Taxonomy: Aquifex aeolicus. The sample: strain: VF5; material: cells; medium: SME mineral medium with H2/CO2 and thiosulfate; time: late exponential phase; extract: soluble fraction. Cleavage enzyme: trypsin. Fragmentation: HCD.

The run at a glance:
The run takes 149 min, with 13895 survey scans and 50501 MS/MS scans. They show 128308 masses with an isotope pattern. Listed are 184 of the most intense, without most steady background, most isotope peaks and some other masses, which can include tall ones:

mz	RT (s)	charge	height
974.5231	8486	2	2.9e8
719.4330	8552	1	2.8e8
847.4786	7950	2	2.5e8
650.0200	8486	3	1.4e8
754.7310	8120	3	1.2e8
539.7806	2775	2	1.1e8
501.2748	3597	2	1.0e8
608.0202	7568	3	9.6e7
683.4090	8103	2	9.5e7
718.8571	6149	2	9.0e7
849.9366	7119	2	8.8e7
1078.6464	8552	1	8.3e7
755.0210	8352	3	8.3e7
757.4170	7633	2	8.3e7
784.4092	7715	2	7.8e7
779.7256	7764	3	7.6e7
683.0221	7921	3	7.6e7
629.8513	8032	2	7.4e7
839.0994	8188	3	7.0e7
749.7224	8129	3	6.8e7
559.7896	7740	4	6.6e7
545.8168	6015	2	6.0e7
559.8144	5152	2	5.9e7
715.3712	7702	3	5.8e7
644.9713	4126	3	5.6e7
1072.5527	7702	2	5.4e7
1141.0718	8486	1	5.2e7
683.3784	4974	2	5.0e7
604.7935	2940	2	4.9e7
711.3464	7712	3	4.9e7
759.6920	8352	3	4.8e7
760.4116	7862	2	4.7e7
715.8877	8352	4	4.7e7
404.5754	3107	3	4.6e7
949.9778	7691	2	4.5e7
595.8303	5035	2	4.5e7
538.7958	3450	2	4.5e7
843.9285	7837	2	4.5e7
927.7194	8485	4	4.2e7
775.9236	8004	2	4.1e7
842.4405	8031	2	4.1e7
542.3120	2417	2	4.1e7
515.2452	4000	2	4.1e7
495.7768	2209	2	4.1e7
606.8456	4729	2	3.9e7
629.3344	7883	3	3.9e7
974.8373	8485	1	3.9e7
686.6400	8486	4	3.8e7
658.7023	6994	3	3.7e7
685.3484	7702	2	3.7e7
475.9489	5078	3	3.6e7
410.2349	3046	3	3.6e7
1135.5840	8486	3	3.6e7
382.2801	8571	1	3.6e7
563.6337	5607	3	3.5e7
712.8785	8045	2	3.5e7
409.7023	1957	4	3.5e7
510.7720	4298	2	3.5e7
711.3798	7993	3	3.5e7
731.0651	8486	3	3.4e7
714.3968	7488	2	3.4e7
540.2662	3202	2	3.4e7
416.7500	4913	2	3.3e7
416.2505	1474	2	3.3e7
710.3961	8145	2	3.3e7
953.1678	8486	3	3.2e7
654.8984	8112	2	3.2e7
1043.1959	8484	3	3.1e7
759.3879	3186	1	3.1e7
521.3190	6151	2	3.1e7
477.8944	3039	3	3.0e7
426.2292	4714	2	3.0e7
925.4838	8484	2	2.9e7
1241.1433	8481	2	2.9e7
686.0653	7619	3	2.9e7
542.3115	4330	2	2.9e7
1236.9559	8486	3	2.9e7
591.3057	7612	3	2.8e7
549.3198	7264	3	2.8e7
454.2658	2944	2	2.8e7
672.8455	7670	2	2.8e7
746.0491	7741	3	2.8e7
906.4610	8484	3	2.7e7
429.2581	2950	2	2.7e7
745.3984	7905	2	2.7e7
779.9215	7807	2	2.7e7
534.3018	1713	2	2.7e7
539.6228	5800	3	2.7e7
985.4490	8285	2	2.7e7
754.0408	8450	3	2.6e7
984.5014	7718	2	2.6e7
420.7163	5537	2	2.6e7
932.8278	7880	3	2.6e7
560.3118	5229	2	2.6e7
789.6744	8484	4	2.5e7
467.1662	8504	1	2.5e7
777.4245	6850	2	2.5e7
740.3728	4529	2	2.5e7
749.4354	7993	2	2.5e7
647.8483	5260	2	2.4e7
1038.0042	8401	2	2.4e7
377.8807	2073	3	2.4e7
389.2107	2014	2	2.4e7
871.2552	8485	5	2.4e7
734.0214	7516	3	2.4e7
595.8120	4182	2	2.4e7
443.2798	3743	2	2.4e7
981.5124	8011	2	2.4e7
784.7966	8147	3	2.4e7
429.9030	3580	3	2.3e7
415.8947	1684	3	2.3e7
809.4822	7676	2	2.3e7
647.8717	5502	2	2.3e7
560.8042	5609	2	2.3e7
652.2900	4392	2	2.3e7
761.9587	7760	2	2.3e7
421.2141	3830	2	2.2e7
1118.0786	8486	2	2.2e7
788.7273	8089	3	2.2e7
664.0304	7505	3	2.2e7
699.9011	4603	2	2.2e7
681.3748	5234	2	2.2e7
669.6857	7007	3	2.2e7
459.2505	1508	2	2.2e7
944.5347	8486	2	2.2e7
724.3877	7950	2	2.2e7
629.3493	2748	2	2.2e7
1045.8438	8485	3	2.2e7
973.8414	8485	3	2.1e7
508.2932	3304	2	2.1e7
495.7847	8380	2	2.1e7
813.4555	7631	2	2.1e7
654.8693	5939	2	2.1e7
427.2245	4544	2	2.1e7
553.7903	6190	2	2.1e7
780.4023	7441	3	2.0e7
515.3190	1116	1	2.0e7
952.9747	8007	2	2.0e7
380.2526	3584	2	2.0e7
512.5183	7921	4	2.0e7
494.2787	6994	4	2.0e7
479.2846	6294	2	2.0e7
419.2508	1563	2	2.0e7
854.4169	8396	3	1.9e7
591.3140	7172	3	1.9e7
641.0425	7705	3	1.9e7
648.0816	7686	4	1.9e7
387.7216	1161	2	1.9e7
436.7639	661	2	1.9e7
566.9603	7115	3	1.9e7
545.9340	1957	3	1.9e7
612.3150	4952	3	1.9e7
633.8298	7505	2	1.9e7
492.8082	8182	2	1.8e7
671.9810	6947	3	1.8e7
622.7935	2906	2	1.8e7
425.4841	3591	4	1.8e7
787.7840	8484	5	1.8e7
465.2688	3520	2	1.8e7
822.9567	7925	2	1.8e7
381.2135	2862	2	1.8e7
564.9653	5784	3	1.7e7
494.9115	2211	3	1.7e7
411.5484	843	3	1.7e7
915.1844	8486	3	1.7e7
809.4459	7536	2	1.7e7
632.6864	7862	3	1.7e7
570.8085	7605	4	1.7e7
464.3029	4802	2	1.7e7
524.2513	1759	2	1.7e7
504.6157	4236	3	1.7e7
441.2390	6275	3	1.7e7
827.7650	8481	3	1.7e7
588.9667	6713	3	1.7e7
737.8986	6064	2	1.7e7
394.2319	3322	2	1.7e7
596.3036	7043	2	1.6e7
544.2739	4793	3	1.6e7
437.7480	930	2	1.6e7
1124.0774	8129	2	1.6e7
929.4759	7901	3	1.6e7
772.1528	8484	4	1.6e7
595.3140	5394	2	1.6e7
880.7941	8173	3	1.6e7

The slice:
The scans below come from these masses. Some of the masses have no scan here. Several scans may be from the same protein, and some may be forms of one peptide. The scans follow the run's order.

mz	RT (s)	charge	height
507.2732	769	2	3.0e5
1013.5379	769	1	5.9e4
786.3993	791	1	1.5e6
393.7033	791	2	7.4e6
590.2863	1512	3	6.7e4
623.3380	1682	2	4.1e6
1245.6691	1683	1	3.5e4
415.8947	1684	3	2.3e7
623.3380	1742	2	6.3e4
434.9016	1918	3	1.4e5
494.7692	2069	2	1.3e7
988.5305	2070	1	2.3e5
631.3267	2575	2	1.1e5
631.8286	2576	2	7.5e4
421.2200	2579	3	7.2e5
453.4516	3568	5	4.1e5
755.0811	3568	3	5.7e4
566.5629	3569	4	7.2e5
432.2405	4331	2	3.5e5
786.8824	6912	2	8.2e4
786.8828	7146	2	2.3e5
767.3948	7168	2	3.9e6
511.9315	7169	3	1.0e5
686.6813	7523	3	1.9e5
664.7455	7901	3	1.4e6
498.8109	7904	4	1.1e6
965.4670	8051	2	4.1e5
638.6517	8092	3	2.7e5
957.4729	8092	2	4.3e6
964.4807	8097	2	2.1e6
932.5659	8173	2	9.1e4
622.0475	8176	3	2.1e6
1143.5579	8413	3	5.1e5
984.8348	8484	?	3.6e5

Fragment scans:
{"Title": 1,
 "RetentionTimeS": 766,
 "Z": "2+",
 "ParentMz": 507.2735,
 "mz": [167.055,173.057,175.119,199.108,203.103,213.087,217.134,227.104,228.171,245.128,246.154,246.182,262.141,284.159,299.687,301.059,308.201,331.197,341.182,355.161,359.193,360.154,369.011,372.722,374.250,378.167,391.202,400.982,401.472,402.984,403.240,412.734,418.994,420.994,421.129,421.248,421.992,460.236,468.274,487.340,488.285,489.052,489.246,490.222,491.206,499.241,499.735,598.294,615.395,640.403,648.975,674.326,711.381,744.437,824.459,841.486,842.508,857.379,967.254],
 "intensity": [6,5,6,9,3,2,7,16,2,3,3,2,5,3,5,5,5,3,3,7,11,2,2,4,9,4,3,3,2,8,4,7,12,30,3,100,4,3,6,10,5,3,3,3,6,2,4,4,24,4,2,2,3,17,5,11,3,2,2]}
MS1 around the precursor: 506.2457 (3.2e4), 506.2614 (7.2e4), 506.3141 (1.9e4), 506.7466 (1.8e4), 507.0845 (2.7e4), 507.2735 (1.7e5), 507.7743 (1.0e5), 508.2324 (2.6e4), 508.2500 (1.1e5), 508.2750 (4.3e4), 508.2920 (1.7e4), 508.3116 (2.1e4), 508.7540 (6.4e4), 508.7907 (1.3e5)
Proposed peptide: GDPEQIKAR
Reliability: 0.99
Source protein: Chaperonin GroEL (groEL, O67943)
Assigned peaks: 421.248 y7^2, 615.395 y5, 744.437 y6, 227.104 internal PE, 841.486 y7, 487.340 y4, 199.108 internal PE-28, 374.250 y3, 355.161 internal PEQ, 412.734 y7-17^2, 175.119 y1, 308.201 y5^2, 824.459 y7-17, 299.687 y5-17^2, 173.057 b2, 372.722 y6^2, 246.154 y2, 213.087 internal DP

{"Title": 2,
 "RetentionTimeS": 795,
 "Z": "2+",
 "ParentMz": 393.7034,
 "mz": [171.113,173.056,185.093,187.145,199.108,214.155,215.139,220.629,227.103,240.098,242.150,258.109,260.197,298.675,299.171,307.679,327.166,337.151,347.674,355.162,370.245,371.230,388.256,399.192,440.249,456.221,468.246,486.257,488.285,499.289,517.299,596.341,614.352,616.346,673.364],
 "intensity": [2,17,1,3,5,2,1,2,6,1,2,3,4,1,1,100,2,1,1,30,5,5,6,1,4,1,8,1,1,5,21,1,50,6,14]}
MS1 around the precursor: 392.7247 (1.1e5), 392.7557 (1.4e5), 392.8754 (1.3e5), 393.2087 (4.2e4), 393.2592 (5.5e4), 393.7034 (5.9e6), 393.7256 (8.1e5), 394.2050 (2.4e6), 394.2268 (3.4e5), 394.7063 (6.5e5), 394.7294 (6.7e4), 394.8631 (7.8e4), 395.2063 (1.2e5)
Relative to scan 1, the neutral mass is about 227.14 Da lighter. Recurring here: scan 1's b2. Moved by the same mass, divided by the ion's charge: scan 1's y4 to 260.197 (y2 here), y5 to 388.256 (y3 here), y6 to 517.299 (y4 here), y7 to 614.352 (y5 here), y7^2 to 307.679 (y5^2 here).
Proposed peptide: GDPEQIK
Reliability: 0.99
Source protein: Chaperonin GroEL (groEL, O67943)
Assigned peaks: 307.679 y5^2, 614.352 y5, 355.162 internal PEQ, 517.299 y4, 173.056 b2, 468.246 internal PEQI, 388.256 y3, 227.103 internal PE, 499.289 y4-18, 199.108 internal PE-28, 371.230 y3-17, 370.245 y3-18, 260.197 y2, 258.109 internal EQ, 242.150 internal QI, 214.155 internal QI-28, 596.341 y5-18, 298.675 y5-18^2, 337.151 internal PEQ-18, 240.098 internal EQ-18

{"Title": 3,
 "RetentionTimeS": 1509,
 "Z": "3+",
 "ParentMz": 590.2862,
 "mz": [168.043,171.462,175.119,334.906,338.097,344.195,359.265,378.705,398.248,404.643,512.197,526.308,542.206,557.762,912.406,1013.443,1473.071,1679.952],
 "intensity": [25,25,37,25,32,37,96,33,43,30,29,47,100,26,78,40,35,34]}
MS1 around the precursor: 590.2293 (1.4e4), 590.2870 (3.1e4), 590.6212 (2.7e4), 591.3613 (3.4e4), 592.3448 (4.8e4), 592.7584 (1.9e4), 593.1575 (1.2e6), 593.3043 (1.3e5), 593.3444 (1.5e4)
Proposed peptide: RQIQETTSDYDREK
Reliability: 0.90
Source protein: Chaperonin GroEL (groEL, O67943)
Assigned peaks: 912.406 y7, 526.308 b4, 398.248 b3, 1013.443 y8, 378.705 b6^2, 557.762 y9^2

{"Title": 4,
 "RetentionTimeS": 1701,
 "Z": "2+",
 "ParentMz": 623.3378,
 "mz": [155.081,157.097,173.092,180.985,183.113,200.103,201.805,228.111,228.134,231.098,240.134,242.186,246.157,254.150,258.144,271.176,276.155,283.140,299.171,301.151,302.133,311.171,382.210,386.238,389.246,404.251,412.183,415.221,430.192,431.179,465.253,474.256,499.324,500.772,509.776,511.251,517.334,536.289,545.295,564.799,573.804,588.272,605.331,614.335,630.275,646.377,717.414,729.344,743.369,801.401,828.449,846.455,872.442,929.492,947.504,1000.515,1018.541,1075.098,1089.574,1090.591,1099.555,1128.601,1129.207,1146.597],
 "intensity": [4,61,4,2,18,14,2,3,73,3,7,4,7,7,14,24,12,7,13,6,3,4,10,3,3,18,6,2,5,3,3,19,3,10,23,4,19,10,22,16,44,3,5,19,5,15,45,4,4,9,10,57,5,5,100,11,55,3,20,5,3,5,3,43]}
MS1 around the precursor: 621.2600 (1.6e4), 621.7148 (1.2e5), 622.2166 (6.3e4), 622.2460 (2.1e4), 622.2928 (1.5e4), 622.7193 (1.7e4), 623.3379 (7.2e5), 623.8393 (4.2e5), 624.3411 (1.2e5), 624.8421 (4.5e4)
Proposed peptide: VGAATEAELKEK
Reliability: 0.99
Source protein: Chaperonin GroEL (groEL, O67943)
Assigned peaks: 947.504 y8, 228.134 b3, 157.097 b2, 846.455 y7, 1018.541 y9, 717.414 y6, 573.804 y11^2, 1146.597 y11, 271.176 a4, 509.776 y9^2, 545.295 y10^2, 1089.574 y10, 614.335 prec-18^2, 474.256 y8^2, 517.334 y4, 404.251 y3, 564.799 y11-18^2, 646.377 y5, 258.144 y2-18, 200.103 internal GAA, 299.171 b4, 276.155 y2, 536.289 y10-18^2, 500.772 y9-18^2, 828.449 y7-18, 382.210 b5-18, 301.151 internal GAAT, 929.492 y8-18, 173.092 internal AT, 729.344 b8, 242.186 internal LK, 155.081 internal AT-18, 511.251 b6-18, 1099.555 b11, 431.179 internal TEAE, 302.133 internal ATE, 231.098 internal TE, 465.253 y8-18^2, 499.324 y4-18, 386.238 y3-18, 415.221 y7-17^2

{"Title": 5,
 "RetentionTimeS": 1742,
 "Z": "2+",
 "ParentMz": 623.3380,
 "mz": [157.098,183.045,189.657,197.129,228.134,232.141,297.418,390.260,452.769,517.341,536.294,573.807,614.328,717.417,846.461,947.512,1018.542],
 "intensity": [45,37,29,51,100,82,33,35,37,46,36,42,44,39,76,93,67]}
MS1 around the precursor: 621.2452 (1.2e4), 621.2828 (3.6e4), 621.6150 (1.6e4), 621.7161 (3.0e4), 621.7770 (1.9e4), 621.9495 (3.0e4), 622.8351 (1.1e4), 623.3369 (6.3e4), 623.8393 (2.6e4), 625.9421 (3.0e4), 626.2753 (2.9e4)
Same precursor as scan 4. Recurring here: scan 4's b2, b3, y4, y6, y7, y8, y9 and y11^2.
Proposed peptide: VGAATEAELKEK
Reliability: 0.99
Source protein: Chaperonin GroEL (groEL, O67943)
Assigned peaks: 228.134 b3, 947.512 y8, 846.461 y7, 1018.542 y9, 517.341 y4, 157.098 b2, 614.328 prec-18^2, 573.807 y11^2, 717.417 y6, 536.294 y10-18^2

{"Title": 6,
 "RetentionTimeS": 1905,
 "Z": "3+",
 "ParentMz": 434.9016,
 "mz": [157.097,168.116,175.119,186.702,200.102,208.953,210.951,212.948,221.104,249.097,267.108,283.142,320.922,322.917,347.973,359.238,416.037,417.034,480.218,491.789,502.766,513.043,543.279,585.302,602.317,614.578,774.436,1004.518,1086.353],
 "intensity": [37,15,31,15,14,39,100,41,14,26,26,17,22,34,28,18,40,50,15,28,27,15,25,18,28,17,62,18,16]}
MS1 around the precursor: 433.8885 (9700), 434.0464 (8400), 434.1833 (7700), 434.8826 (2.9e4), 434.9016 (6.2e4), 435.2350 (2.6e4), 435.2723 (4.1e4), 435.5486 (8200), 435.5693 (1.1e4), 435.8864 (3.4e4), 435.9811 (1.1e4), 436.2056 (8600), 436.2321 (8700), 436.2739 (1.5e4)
Proposed peptide: VGAATEAE(cam)LKEK
Reliability: 0.15
Alternatives: VGAATEAELKE(cam)K (0.15); VGAATEAELK(cam)EK (0.05)
Source protein: Chaperonin GroEL (groEL, O67943), if the peptide is right
Assigned peaks (first sequence): 774.436 y6, 157.097 b2, 602.317 y11^2, 502.766 y8^2, 1004.518 y8, 200.102 internal GAA

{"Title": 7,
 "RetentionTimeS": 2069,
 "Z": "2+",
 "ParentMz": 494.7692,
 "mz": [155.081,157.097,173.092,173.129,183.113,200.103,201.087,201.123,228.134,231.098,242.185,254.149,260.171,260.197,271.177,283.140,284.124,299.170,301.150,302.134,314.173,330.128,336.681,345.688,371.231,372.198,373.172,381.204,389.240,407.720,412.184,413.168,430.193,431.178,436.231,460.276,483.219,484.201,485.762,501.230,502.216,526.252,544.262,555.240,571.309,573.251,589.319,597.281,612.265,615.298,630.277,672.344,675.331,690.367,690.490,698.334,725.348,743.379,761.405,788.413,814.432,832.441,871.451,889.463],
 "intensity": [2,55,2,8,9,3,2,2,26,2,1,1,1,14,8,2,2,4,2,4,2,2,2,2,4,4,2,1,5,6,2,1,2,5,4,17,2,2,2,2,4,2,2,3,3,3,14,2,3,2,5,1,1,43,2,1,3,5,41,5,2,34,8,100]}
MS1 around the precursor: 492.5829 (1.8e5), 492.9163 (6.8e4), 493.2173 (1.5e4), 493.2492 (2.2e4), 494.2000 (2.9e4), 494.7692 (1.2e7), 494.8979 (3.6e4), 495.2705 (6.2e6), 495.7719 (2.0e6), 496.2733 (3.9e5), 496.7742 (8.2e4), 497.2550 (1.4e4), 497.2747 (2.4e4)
Relative to scan 4, the neutral mass is about 257.14 Da lighter. Shared peaks include scan 4's b2, b3 and b4. Shifted by that mass: scan 4's y4 to 260.197 (y2 here), y5 to 389.240 (y3 here), y6 to 460.276 (y4 here), y7 to 589.319 (y5 here), y8 to 690.367 (y6 here).
Proposed peptide: VGAATEAELK
Reliability: 0.99
Source protein: Chaperonin GroEL (groEL, O67943)
Assigned peaks: 889.463 y9, 157.097 b2, 690.367 y6, 761.405 y7, 832.441 y8, 228.134 b3, 460.276 y4, 260.197 y2, 589.319 y5, 871.451 y9-18, 271.177 a4, 407.720 y8-18^2, 431.178 internal TEAE, 389.240 y3, 372.198 y7-18^2, 371.231 y3-18, 436.231 y9-18^2, 299.170 b4, 302.134 internal ATE, 571.309 y5-18, 200.103 internal GAA, 485.762 prec-18^2, 345.688 y6^2, 284.124 internal ATE-18, 231.098 internal TE, 201.087 internal EA, 373.172 internal AATE, 814.432 y8-18, 336.681 y6-18^2, 301.150 internal GAAT, 330.128 internal EAE, 155.081 internal AT-18, 173.092 internal AT, 314.173 internal AEL, 381.204 y7^2, 242.185 y2-18

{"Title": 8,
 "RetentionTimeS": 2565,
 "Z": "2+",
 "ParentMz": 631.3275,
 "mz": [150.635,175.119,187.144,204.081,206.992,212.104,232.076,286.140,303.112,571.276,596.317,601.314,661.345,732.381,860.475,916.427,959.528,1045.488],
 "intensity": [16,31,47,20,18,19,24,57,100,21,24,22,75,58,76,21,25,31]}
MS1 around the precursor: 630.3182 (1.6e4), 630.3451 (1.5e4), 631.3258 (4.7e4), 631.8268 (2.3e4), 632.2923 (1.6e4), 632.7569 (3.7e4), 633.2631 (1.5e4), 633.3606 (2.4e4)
Proposed peptide: AC(cam)AVKAPGFGQR
Reliability: 0.99
Source protein: Chaperonin GroEL (groEL, O67943)
Assigned peaks: 303.112 b3, 860.475 y8, 661.345 y6, 732.381 y7, 175.119 y1, 232.076 b2, 601.314 b6, 204.081 a2

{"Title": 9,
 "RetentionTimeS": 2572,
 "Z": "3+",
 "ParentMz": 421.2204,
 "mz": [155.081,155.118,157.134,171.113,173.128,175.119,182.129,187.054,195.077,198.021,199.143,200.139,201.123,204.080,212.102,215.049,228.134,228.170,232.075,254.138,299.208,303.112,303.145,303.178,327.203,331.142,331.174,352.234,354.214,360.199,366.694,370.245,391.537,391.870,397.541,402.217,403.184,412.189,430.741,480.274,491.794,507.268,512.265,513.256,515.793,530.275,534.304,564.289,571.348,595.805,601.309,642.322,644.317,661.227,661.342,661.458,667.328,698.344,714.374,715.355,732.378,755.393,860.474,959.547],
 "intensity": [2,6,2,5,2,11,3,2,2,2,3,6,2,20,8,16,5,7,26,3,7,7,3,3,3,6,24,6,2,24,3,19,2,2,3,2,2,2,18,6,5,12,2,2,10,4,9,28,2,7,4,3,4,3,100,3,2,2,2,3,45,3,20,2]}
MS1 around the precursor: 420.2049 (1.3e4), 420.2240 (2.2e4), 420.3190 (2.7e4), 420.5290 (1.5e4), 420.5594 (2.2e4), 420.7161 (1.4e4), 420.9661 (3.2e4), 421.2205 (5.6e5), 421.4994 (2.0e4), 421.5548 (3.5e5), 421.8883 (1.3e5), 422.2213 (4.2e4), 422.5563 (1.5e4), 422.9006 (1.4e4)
The same neutral mass as scan 8, at another charge and at about the same time. Recurring here: scan 8's b2, b3, b6, y1, y6, y7 and y8.
Proposed peptide: AC(cam)AVKAPGFGQR
Reliability: 0.99
Source protein: Chaperonin GroEL (groEL, O67943)
Assigned peaks: 661.342 y6, 732.378 y7, 564.289 y5, 232.075 b2, 331.174 y6^2, 360.199 y3, 204.080 a2, 860.474 y8, 370.245 internal AVKA, 430.741 y8^2, 507.268 y4, 175.119 y1, 515.793 y10^2, 303.112 b3, 299.208 internal AVK, 595.805 y11^2, 228.170 internal VK, 480.274 y9^2, 200.139 internal KA, 331.142 internal C(cam)AV, 171.113 internal AV, 601.309 b6, 530.275 b5, 644.317 y6-17, 254.138 y4^2, 303.178 y2, 366.694 y7^2, 397.541 y11^3, 715.355 y7-17, 755.393 b8, 959.547 y9, 155.081 internal PG, 354.214 internal KAPG, 512.265 b5-18

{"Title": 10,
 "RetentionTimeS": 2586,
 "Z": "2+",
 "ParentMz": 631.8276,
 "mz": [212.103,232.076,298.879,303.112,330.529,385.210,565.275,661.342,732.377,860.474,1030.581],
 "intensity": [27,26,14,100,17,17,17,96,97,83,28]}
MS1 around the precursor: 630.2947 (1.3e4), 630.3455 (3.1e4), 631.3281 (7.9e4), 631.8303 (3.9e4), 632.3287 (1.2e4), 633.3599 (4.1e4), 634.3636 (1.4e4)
Proposed peptide: AC(cam)AVKAPGFGQR as its M+1 isotope
Reliability: 0.90
Source protein: Chaperonin GroEL (groEL, O67943)
Assigned peaks: 303.112 b3, 732.377 y7, 661.342 y6, 860.474 y8, 1030.581 y10, 232.076 b2

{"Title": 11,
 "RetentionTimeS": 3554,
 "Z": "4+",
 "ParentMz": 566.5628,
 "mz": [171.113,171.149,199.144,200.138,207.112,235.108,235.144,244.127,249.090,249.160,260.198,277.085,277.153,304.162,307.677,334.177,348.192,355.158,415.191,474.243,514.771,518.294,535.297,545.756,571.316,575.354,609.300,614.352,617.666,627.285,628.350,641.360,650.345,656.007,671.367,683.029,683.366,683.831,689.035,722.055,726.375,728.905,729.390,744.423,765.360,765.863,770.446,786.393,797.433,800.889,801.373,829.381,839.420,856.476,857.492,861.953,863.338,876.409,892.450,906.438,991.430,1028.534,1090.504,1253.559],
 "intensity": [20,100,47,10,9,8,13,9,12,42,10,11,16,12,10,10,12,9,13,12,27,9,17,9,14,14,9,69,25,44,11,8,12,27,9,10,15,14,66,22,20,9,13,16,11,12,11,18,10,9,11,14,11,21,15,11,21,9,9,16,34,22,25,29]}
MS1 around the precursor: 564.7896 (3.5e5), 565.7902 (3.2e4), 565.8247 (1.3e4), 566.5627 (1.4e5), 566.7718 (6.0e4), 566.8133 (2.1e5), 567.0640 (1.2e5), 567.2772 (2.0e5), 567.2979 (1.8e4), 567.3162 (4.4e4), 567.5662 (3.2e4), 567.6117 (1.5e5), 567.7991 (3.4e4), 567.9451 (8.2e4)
Against scan 2, this peptide measures about 1476.83 Da heavier. Recurring here: scan 2's y2, y5 and y5^2.
Proposed peptide: VVVDKEHTTIIGGKGDPEQIK
Reliability: 0.99
Source protein: Chaperonin GroEL (groEL, O67943)
Assigned peaks: 171.149 a2, 614.352 y5, 689.035 y19^3, 199.144 b2, 656.007 y18^3, 514.771 y10^2, 617.666 y17^3, 1028.534 y10, 722.055 y20^3, 786.393 y7, 571.316 y11^2, 729.390 y6, 861.953 y16^2, 797.433 y15^2, 307.677 y5^2, 260.198 y2, 355.158 internal PEQ, 728.905 y14^2, 244.127 internal DK
Probably mixed in: VAYIYVDENDNEKK (3+), giving 171.113 b2, 334.177 b3, 518.294 y4, 876.409 y7, 991.430 y8, 1090.504 y9, 1253.559 y10

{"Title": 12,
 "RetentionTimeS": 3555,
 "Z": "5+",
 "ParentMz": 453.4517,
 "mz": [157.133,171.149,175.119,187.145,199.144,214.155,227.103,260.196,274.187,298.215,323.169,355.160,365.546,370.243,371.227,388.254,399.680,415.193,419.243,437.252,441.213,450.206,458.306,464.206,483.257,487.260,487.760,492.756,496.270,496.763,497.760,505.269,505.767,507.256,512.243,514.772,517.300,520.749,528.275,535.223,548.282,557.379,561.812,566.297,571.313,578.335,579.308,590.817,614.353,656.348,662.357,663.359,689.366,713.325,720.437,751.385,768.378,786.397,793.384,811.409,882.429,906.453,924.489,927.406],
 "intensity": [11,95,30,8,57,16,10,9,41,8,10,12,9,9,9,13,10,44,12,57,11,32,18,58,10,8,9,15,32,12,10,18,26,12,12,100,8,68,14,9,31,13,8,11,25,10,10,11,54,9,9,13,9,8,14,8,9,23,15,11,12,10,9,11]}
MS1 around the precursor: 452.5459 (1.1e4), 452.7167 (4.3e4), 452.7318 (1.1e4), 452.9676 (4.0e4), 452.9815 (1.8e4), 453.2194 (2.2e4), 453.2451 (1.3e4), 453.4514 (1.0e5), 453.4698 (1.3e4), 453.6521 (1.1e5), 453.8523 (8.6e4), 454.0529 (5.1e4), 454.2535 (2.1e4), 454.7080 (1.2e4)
Same neutral mass as scan 11, in a different charge state and at about the same time. Recurring here: that scan's b2, y2, y5, y7, y10^2 and y11^2.
Proposed peptide: VVVDKEHTTIIGGKGDPEQIK
Reliability: 0.99
Source protein: Chaperonin GroEL (groEL, O67943)
Assigned peaks: 514.772 y10^2, 171.149 a2, 199.144 b2, 614.353 y5, 496.270 b9-18^2, 505.767 y10-18^2, 571.313 y11^2, 786.397 y7, 505.269 b9^2, 388.254 y3, 496.763 b9-17^2, 355.160 internal PEQ, 371.227 y3-17, 260.196 y2, 370.243 y3-18, 768.378 y7-18, 517.300 y4, 298.215 b3, 561.812 b10^2

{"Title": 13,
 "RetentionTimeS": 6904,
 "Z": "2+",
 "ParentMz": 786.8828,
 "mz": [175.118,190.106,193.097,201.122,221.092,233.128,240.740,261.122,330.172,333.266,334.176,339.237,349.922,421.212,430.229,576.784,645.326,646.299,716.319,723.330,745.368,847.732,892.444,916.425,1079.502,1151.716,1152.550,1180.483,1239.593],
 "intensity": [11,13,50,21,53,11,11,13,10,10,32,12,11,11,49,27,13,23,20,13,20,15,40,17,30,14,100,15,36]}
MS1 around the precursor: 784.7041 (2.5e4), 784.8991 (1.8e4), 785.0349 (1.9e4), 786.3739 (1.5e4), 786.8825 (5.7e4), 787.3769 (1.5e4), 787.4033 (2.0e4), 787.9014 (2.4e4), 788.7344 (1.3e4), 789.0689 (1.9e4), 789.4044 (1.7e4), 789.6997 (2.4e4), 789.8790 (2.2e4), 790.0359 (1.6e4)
Proposed peptide: GYLSPYFVTDPE(cam)K
Reliability: 0.70
Source protein: Chaperonin GroEL (groEL, O67943), if the peptide is right
Assigned peaks: 1152.550 y9, 221.092 b2, 193.097 a2, 430.229 y3, 892.444 y7, 1239.593 y10, 334.176 b3, 576.784 y9^2, 646.299 y5, 201.122 internal LS, 745.368 y6, 261.122 internal PY, 723.330 internal PYFVTD, 233.128 internal PY-28, 421.212 b4

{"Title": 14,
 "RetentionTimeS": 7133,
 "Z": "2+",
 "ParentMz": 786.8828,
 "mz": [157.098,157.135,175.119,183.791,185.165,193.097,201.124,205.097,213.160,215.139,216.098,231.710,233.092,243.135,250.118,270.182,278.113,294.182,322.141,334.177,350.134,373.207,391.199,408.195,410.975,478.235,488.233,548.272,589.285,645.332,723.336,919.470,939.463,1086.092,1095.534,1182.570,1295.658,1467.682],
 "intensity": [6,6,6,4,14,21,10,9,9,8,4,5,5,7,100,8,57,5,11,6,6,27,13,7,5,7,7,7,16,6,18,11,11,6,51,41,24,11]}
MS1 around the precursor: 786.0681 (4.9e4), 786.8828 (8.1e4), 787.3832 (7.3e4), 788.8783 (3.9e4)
Proposed peptide: (cam)-GYLSPYFVTDPEK
Reliability: 0.65
Source protein: Chaperonin GroEL (groEL, O67943), if the peptide is right
Assigned peaks: 250.118 a2, 278.113 b2, 1095.534 y9, 1182.570 y10, 373.207 y3, 1295.658 y11, 723.336 internal PYFVTD, 589.285 y5, 391.199 b3, 201.124 internal LS, 548.272 y9^2, 478.235 b4, 408.195 internal PYF, 488.233 y4

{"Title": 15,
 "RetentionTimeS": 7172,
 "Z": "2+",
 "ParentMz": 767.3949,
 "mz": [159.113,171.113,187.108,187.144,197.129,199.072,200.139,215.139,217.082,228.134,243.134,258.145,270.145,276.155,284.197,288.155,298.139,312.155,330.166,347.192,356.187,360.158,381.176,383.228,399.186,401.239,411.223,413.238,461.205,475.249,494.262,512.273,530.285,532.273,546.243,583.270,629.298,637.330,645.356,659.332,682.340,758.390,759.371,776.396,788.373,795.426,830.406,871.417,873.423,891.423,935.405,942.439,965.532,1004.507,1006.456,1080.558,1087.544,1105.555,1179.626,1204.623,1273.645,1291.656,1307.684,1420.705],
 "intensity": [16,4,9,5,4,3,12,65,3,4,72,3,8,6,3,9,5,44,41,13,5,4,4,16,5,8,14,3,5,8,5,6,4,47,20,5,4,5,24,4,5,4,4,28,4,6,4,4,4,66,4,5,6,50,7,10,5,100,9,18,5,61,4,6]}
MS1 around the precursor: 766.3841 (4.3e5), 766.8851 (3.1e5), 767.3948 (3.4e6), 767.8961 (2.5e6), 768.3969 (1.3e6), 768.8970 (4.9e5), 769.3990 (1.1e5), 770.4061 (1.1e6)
Proposed peptide: LESVTLDMLGQAEK
Reliability: 0.99
Source protein: Chaperonin GroEL (groEL, O67943)
Assigned peaks: 1105.555 y10, 243.134 b2, 891.423 y8, 215.139 a2, 1291.656 y12, 1004.507 y9, 532.273 y5, 312.155 b3-18, 330.166 b3, 776.396 y7, 645.356 y6, 1204.623 y11, 159.113 internal SV-28, 411.223 b4-18, 347.192 y3, 288.155 internal SVT, 187.108 internal SV, 401.239 internal SVTL, 270.145 internal SVT-18, 475.249 y4, 512.273 b5-18, 276.155 y2, 1420.705 y13, 1087.544 y10-18, 1273.645 y12-18, 461.205 internal TLDM, 637.330 y12-18^2, 171.113 internal LG, 530.285 b5, 759.371 y7-17, 758.390 b7, 871.417 b8-18, 360.158 internal LDM, 258.145 y2-18, 217.082 internal ES, 199.072 internal ES-18

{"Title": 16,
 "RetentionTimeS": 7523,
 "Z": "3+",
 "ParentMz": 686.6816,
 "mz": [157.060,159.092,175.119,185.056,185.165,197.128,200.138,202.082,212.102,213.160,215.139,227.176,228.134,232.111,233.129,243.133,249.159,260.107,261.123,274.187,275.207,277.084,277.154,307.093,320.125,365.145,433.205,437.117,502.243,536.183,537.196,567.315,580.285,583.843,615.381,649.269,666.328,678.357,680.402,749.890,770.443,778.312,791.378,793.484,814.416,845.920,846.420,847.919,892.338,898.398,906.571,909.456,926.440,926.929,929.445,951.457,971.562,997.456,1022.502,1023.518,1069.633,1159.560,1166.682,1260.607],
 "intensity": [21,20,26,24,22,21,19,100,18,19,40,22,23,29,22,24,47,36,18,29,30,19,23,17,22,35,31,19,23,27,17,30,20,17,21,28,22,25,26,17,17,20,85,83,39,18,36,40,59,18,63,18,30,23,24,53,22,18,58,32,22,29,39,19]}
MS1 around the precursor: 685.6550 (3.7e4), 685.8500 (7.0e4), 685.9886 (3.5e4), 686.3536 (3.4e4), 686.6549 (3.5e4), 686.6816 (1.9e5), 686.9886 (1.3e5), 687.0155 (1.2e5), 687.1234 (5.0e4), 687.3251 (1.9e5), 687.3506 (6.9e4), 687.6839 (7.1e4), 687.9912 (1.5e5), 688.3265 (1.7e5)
Proposed peptide: M(ox)EC(cam)VLENPYILIYEKK
Reliability: 0.99
Source protein: Chaperonin GroEL (groEL, O67943)
Assigned peaks: 793.484 y6, 906.571 y7, 892.338 b7, 1166.682 y9, 567.315 y4, 275.207 y2, 649.269 b5, 536.183 b4, 680.402 y5, 1069.633 y8, 778.312 b6, 277.084 b2, 437.117 b3, 583.843 y9^2
Probably mixed in: SNYISYATHASWQFEVR (3+), giving 175.119 y1, 202.082 b2, 274.187 y2, 365.145 b3, 678.357 y5, 1022.502 y8, 1159.560 y9, 1260.607 y10

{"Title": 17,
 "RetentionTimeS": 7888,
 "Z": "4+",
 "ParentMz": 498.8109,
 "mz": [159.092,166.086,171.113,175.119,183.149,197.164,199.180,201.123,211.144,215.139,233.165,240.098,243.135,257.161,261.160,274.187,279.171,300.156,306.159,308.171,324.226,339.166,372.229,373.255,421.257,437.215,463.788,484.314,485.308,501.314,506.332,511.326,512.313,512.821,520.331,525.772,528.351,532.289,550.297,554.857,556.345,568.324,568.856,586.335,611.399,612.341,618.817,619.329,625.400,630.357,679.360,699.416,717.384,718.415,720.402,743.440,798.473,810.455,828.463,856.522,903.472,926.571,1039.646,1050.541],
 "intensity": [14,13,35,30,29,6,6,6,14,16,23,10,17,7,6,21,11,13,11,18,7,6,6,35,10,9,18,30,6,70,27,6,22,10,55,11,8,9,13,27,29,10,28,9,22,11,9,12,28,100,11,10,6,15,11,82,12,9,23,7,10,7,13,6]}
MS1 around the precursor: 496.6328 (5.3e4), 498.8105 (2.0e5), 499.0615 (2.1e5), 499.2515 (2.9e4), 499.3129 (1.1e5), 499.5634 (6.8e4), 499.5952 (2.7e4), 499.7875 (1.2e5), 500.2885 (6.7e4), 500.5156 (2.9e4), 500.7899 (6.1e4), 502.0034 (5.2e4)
Proposed peptide: KITNVKELLPILEQVVR
Reliability: 0.99
Source protein: Chaperonin GroEL (groEL, O67943)
Assigned peaks: 630.357 y5, 743.440 y6, 501.314 y4, 520.331 b9^2, 373.255 y3, 484.314 internal KELL, 175.119 y1, 556.345 b5, 183.149 internal LP-28, 568.856 b10^2, 625.400 b11^2, 274.187 y2, 463.788 b8^2, 243.135 internal EL, 215.139 internal IT, 211.144 internal LP, 1039.646 b9, 612.341 y5-18, 528.351 a5, 926.571 b8, 856.522 y7, 257.161 y2-17, 324.226 internal LLP, 372.229 y6^2, 511.326 b9-18^2

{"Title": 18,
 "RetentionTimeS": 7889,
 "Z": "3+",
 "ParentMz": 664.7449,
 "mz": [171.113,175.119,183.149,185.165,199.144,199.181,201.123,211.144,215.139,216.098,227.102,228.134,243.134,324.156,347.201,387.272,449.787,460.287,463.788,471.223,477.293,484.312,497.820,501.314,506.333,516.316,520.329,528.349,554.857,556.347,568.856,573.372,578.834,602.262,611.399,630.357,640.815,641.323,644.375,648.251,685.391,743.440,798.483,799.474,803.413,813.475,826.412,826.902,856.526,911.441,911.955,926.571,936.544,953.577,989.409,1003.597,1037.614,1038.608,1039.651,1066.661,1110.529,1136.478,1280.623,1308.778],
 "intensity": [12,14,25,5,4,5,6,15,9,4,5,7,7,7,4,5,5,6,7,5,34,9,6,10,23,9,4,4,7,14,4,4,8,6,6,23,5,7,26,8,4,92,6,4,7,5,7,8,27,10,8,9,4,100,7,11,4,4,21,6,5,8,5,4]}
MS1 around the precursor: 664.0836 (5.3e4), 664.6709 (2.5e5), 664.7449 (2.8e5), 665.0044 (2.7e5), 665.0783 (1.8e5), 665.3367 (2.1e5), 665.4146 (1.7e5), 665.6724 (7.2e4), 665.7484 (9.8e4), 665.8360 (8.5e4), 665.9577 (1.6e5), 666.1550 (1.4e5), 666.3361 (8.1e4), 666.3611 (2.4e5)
The same neutral mass as scan 17, in a different charge state and at about the same time. The peaks in common include that scan's b9, b9^2, b10^2, y1, y4, y5, y6 and y7.
Proposed peptide: KITNVKELLPILEQVVR
Reliability: 0.99
Source protein: Chaperonin GroEL (groEL, O67943)
Assigned peaks: 953.577 y8, 743.440 y6, 477.293 y8^2, 856.526 y7, 183.149 internal LP-28, 630.357 y5, 1039.651 b9, 211.144 internal LP, 175.119 y1, 556.347 b5, 501.314 y4, 926.571 b8, 484.312 internal KELL, 215.139 internal IT, 463.788 b8^2, 228.134 internal QV, 243.134 internal EL, 1066.661 y9, 520.329 b9^2, 528.349 a5, 936.544 y8-17, 199.144 internal VV, 568.856 b10^2, 216.098 internal TN, 1308.778 y11

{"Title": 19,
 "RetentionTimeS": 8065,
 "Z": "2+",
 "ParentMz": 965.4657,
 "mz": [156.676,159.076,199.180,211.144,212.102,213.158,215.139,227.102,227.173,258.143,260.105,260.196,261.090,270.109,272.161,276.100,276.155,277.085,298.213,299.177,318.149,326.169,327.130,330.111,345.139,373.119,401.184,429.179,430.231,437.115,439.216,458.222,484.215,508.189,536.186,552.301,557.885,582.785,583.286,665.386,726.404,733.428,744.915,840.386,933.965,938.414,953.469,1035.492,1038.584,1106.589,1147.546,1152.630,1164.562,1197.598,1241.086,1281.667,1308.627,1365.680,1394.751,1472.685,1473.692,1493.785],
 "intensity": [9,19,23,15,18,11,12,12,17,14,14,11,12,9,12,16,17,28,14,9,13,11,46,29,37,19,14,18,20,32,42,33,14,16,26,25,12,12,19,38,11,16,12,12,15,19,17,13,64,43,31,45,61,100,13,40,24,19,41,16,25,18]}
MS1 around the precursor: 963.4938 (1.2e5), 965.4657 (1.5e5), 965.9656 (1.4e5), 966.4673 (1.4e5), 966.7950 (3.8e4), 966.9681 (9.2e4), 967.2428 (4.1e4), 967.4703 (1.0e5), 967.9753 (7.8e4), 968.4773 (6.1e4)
Relative to scan 16, the neutral mass is about 128.11 Da lighter. The peaks in common include that scan's b2, b3 and b4. Moved by the same mass: that scan's y4 to 439.216 (y3 here), y5 to 552.301 (y4 here), y6 to 665.386 (y5 here), y9 to 1038.584 (y8 here).
Proposed peptide: M(ox)EC(cam)VLENPYILIYEK
Reliability: 0.99
Source protein: Chaperonin GroEL (groEL, O67943)
Assigned peaks: 1038.584 y8, 1152.630 y9, 439.216 y3, 1394.751 y11, 1281.667 y10, 665.386 y5, 437.115 b3, 277.085 b2, 536.186 b4, 552.301 y4, 1473.692 b12-18, 373.119 b3-64, 276.155 y2, 508.189 a4, 258.143 y2-18

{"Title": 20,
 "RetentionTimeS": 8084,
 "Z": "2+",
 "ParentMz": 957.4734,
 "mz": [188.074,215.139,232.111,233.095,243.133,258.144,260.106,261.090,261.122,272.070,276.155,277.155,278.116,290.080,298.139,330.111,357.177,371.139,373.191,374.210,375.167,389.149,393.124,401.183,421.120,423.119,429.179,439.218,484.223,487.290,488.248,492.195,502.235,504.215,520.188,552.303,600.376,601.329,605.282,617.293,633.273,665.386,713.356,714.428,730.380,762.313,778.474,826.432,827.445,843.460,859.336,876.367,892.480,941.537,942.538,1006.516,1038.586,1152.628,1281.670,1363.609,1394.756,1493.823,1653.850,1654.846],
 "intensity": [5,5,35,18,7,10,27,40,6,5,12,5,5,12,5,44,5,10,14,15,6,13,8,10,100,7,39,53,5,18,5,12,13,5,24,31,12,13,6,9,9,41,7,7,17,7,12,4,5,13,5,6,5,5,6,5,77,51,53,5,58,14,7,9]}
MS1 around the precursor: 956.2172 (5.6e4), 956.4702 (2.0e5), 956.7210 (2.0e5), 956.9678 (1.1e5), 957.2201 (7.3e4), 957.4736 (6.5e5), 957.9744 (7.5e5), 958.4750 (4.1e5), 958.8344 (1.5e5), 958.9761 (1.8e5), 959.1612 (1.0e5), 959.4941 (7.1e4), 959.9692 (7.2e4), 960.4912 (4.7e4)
Against scan 19, this peptide measures about 15.98 Da lighter. Shared peaks include that scan's y2, y3, y4, y5, y8, y9, y10 and y11. Shifted by that mass: that scan's b3 to 421.120, b4 to 520.188.
Proposed peptide: MEC(cam)VLENPYILIYEK
Reliability: 0.99
Source protein: Chaperonin GroEL (groEL, O67943)
Assigned peaks: 421.120 b3, 1038.586 y8, 1394.756 y11, 1281.670 y10, 439.218 y3, 1152.628 y9, 665.386 y5, 261.090 b2, 232.111 internal C(cam)V-28, 552.303 y4, 260.106 internal C(cam)V, 520.188 b4, 487.290 internal PYIL, 233.095 a2, 374.210 internal PYI, 1493.823 y12, 373.191 internal C(cam)VL, 389.149 internal EC(cam)V, 502.235 internal EC(cam)VL, 778.474 y6, 492.195 a4, 276.155 y2, 290.080 internal EC(cam), 600.376 internal PYILI, 258.144 y2-18, 371.139 internal EC(cam)V-18, 633.273 b5, 1654.846 y13+i, 393.124 a3, 762.313 b6, 1653.850 y13, 243.133 internal LE, 605.282 a5, 261.122 internal PY, 942.538 y7+i, 375.167 internal NPY, 272.070 internal EC(cam)-18, 357.177 internal LEN, 941.537 y7, 277.155 internal YI, 488.248 internal NPYI, 215.139 internal LE-28, 859.336 b7-17

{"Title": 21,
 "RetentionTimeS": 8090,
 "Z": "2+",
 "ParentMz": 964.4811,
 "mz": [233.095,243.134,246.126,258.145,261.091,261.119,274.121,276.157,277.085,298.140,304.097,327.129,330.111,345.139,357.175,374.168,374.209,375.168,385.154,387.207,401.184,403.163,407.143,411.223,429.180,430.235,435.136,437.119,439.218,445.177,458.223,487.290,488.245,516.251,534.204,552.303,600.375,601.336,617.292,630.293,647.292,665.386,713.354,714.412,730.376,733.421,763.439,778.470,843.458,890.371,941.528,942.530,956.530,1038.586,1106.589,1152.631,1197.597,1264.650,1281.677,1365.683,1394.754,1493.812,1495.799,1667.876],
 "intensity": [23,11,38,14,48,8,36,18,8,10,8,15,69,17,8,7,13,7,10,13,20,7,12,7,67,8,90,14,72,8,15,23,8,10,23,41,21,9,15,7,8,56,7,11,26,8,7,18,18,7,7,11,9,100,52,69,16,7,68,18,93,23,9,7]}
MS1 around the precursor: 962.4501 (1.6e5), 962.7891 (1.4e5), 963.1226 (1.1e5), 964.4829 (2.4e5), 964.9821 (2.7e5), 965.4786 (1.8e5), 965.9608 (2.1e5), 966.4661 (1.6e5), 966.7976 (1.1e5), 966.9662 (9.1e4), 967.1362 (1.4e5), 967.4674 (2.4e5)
Relative to scan 20, the neutral mass is about 14.02 Da heavier. Shared peaks include that scan's y5, y6, y7, y8, y9, y10, y11 and y12. Shifted by that mass: that scan's b3 to 435.136, b4 to 534.204, b5 to 647.292, y13 to 1667.876.
Proposed peptide: MEC(pam)VLENPYILIYEK
Reliability: 0.90
Source protein: Chaperonin GroEL (groEL, O67943)
Assigned peaks: 1038.586 y8, 1394.754 y11, 435.136 b3, 439.218 y3, 1152.631 y9, 1281.677 y10, 665.386 y5, 261.091 b2, 552.303 y4, 246.126 internal C(pam)V-28, 274.121 internal C(pam)V, 487.290 internal PYIL, 233.095 a2, 534.204 b4, 1493.812 y12, 600.375 internal PYILI, 778.470 y6, 276.157 y2, 258.145 y2-18, 387.207 internal C(pam)VL, 374.209 internal PYI, 407.143 a3, 243.134 internal LE, 516.251 internal EC(pam)VL, 385.154 internal EC(pam)V-18, 304.097 internal EC(pam), 647.292 b5, 357.175 internal LEN, 941.528 y7, 1667.876 y13, 763.439 internal PYILIY, 890.371 b7, 403.163 internal EC(pam)V, 1264.650 y10-17, 375.168 internal NPY

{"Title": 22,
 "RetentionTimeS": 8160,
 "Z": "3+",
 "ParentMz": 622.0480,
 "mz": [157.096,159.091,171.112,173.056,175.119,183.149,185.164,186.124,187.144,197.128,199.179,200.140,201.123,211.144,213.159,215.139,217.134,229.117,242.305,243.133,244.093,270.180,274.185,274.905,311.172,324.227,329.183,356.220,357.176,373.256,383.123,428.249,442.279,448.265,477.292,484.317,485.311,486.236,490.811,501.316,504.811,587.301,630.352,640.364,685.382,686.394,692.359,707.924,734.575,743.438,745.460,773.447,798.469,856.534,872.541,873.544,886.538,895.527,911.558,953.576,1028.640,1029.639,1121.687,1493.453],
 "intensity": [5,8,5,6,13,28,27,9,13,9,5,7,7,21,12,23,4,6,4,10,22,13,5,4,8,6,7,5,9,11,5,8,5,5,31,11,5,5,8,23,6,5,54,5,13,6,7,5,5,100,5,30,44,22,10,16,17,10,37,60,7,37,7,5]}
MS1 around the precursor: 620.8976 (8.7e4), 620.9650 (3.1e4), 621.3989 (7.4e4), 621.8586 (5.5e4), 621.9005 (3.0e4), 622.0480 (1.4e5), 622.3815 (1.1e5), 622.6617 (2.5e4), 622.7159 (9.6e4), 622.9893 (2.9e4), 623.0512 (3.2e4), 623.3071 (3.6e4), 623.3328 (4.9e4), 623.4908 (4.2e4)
Against scan 18, the neutral mass is about 128.09 Da lighter. Shared peaks include scan 18's y1, y4, y5, y6, y7, y8 and y8^2. Moved by the same mass, divided by the ion's charge: that scan's b5 to 428.249 (b4 here), b8 to 798.469 (b7 here), b9 to 911.558 (b8 here), b10^2 to 504.811 (b9^2 here).
Proposed peptide: ITNVKELLPILEQVVR
Reliability: 0.99
Source protein: Chaperonin GroEL (groEL, O67943)
Assigned peaks: 743.438 y6, 953.576 y8, 630.352 y5, 798.469 b7, 911.558 b8, 477.292 y8^2, 183.149 internal LP-28, 501.316 y4, 215.139 b2, 856.534 y7, 211.144 internal LP, 175.119 y1, 187.144 a2, 685.382 b6, 373.256 y3, 243.133 internal EL, 197.128 b2-18, 311.172 b3-18, 428.249 b4, 329.183 b3, 1121.687 b10, 504.811 b9^2, 324.227 internal LLP, 356.220 internal ELL, 274.185 y2
Probably mixed in: DGALLGIVESIR (2+), giving 173.056 b2, 244.093 b3, 357.176 b4, 640.364 b7, 773.447 y7, 886.538 y8

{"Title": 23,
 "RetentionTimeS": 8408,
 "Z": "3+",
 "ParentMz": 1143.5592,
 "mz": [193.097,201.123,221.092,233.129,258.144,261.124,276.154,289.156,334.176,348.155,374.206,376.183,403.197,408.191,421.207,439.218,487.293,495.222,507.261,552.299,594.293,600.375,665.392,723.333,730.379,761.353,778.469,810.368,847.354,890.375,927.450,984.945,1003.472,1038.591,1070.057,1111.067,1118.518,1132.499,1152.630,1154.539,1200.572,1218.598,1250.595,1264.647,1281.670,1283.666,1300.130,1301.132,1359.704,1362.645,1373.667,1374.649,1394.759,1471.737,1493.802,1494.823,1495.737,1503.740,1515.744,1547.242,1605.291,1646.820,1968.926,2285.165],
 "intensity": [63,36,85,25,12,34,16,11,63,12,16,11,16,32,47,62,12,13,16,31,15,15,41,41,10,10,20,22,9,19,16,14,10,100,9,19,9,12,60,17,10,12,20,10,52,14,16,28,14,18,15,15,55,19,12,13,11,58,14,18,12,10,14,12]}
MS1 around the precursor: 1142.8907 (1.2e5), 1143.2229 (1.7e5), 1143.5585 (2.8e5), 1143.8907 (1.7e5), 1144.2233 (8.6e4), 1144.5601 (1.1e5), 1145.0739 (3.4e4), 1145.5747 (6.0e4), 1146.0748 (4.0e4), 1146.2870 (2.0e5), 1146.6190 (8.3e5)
Proposed peptide: GYLSPYFVTDPEKM(ox)EC(cam)VLENPYILIYEK as its M+2 isotope
Reliability: 0.99
Source protein: Chaperonin GroEL (groEL, O67943)
Assigned peaks: 1038.591 y8, 221.092 b2, 193.097 a2, 334.176 b3, 439.218 y3, 1152.630 y9, 1503.740 y24^2, 1394.759 y11, 1281.670 y10, 421.207 b4, 665.392 y5, 723.333 internal PYFVTD, 201.123 internal LS, 261.124 internal PY, 408.191 internal PYF, 552.299 y4, 233.129 internal PY-28, 810.368 b7-18, 1250.595 y20^2, 778.469 y6, 1547.242 y25^2, 374.206 internal PYI, 276.154 y2, 507.261 internal PYFV, 927.450 b8, 403.197 b4-18, 1300.130 y21^2, 1373.667 y22^2, 600.375 internal PYILI, 495.222 internal SPYF, 487.293 internal PYIL, 1218.598 y20-64^2, 348.155 internal SPY, 258.144 y2-18, 1493.802 y12, 1264.647 y10-17

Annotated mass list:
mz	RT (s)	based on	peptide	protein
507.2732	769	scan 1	GDPEQIKAR	groEL
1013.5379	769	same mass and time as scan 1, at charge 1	GDPEQIKAR	groEL
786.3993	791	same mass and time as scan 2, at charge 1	GDPEQIK	groEL
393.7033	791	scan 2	GDPEQIK	groEL
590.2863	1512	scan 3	RQIQETTSDYDREK	groEL
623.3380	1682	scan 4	VGAATEAELKEK	groEL
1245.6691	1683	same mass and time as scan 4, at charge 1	VGAATEAELKEK	groEL
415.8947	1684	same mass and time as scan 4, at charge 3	VGAATEAELKEK	groEL
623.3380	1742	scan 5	VGAATEAELKEK	groEL
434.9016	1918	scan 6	VGAATEAE(cam)LKEK (only a guess)	groEL, if the peptide is right
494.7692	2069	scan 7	VGAATEAELK	groEL
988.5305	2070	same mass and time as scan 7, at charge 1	VGAATEAELK	groEL
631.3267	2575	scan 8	AC(cam)AVKAPGFGQR	groEL
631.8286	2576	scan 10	AC(cam)AVKAPGFGQR as its M+1 isotope	groEL
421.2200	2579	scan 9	AC(cam)AVKAPGFGQR	groEL
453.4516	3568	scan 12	VVVDKEHTTIIGGKGDPEQIK	groEL
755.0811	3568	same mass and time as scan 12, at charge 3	VVVDKEHTTIIGGKGDPEQIK	groEL
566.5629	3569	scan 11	VVVDKEHTTIIGGKGDPEQIK	groEL
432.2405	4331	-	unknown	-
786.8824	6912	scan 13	GYLSPYFVTDPE(cam)K (uncertain)	groEL, if the peptide is right
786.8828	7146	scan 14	(cam)-GYLSPYFVTDPEK (uncertain)	groEL, if the peptide is right
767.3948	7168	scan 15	LESVTLDMLGQAEK	groEL
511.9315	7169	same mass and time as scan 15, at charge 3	LESVTLDMLGQAEK	groEL
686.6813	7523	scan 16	M(ox)EC(cam)VLENPYILIYEKK	groEL
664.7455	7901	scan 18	KITNVKELLPILEQVVR	groEL
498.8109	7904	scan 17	KITNVKELLPILEQVVR	groEL
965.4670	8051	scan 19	M(ox)EC(cam)VLENPYILIYEK	groEL
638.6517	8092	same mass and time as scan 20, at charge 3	MEC(cam)VLENPYILIYEK	groEL
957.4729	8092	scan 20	MEC(cam)VLENPYILIYEK	groEL
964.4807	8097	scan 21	MEC(pam)VLENPYILIYEK	groEL
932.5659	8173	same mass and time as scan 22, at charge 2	ITNVKELLPILEQVVR	groEL
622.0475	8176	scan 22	ITNVKELLPILEQVVR	groEL
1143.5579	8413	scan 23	GYLSPYFVTDPEKM(ox)EC(cam)VLENPYILIYEK as its M+2 isotope	groEL
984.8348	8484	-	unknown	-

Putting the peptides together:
- Scans 1, 2, 3, 4, 5, 7, 8, 9, 10, 11, 12, 15, 16, 17, 18, 19, 20, 21, 22 and 23: 13 peptides of Chaperonin GroEL (groEL, O67943). These scans cover residues 198-242, 273-284, 309-345, 351-364 and 381-392 of its 545 residues. Scans 6, 13 and 14 may belong here too.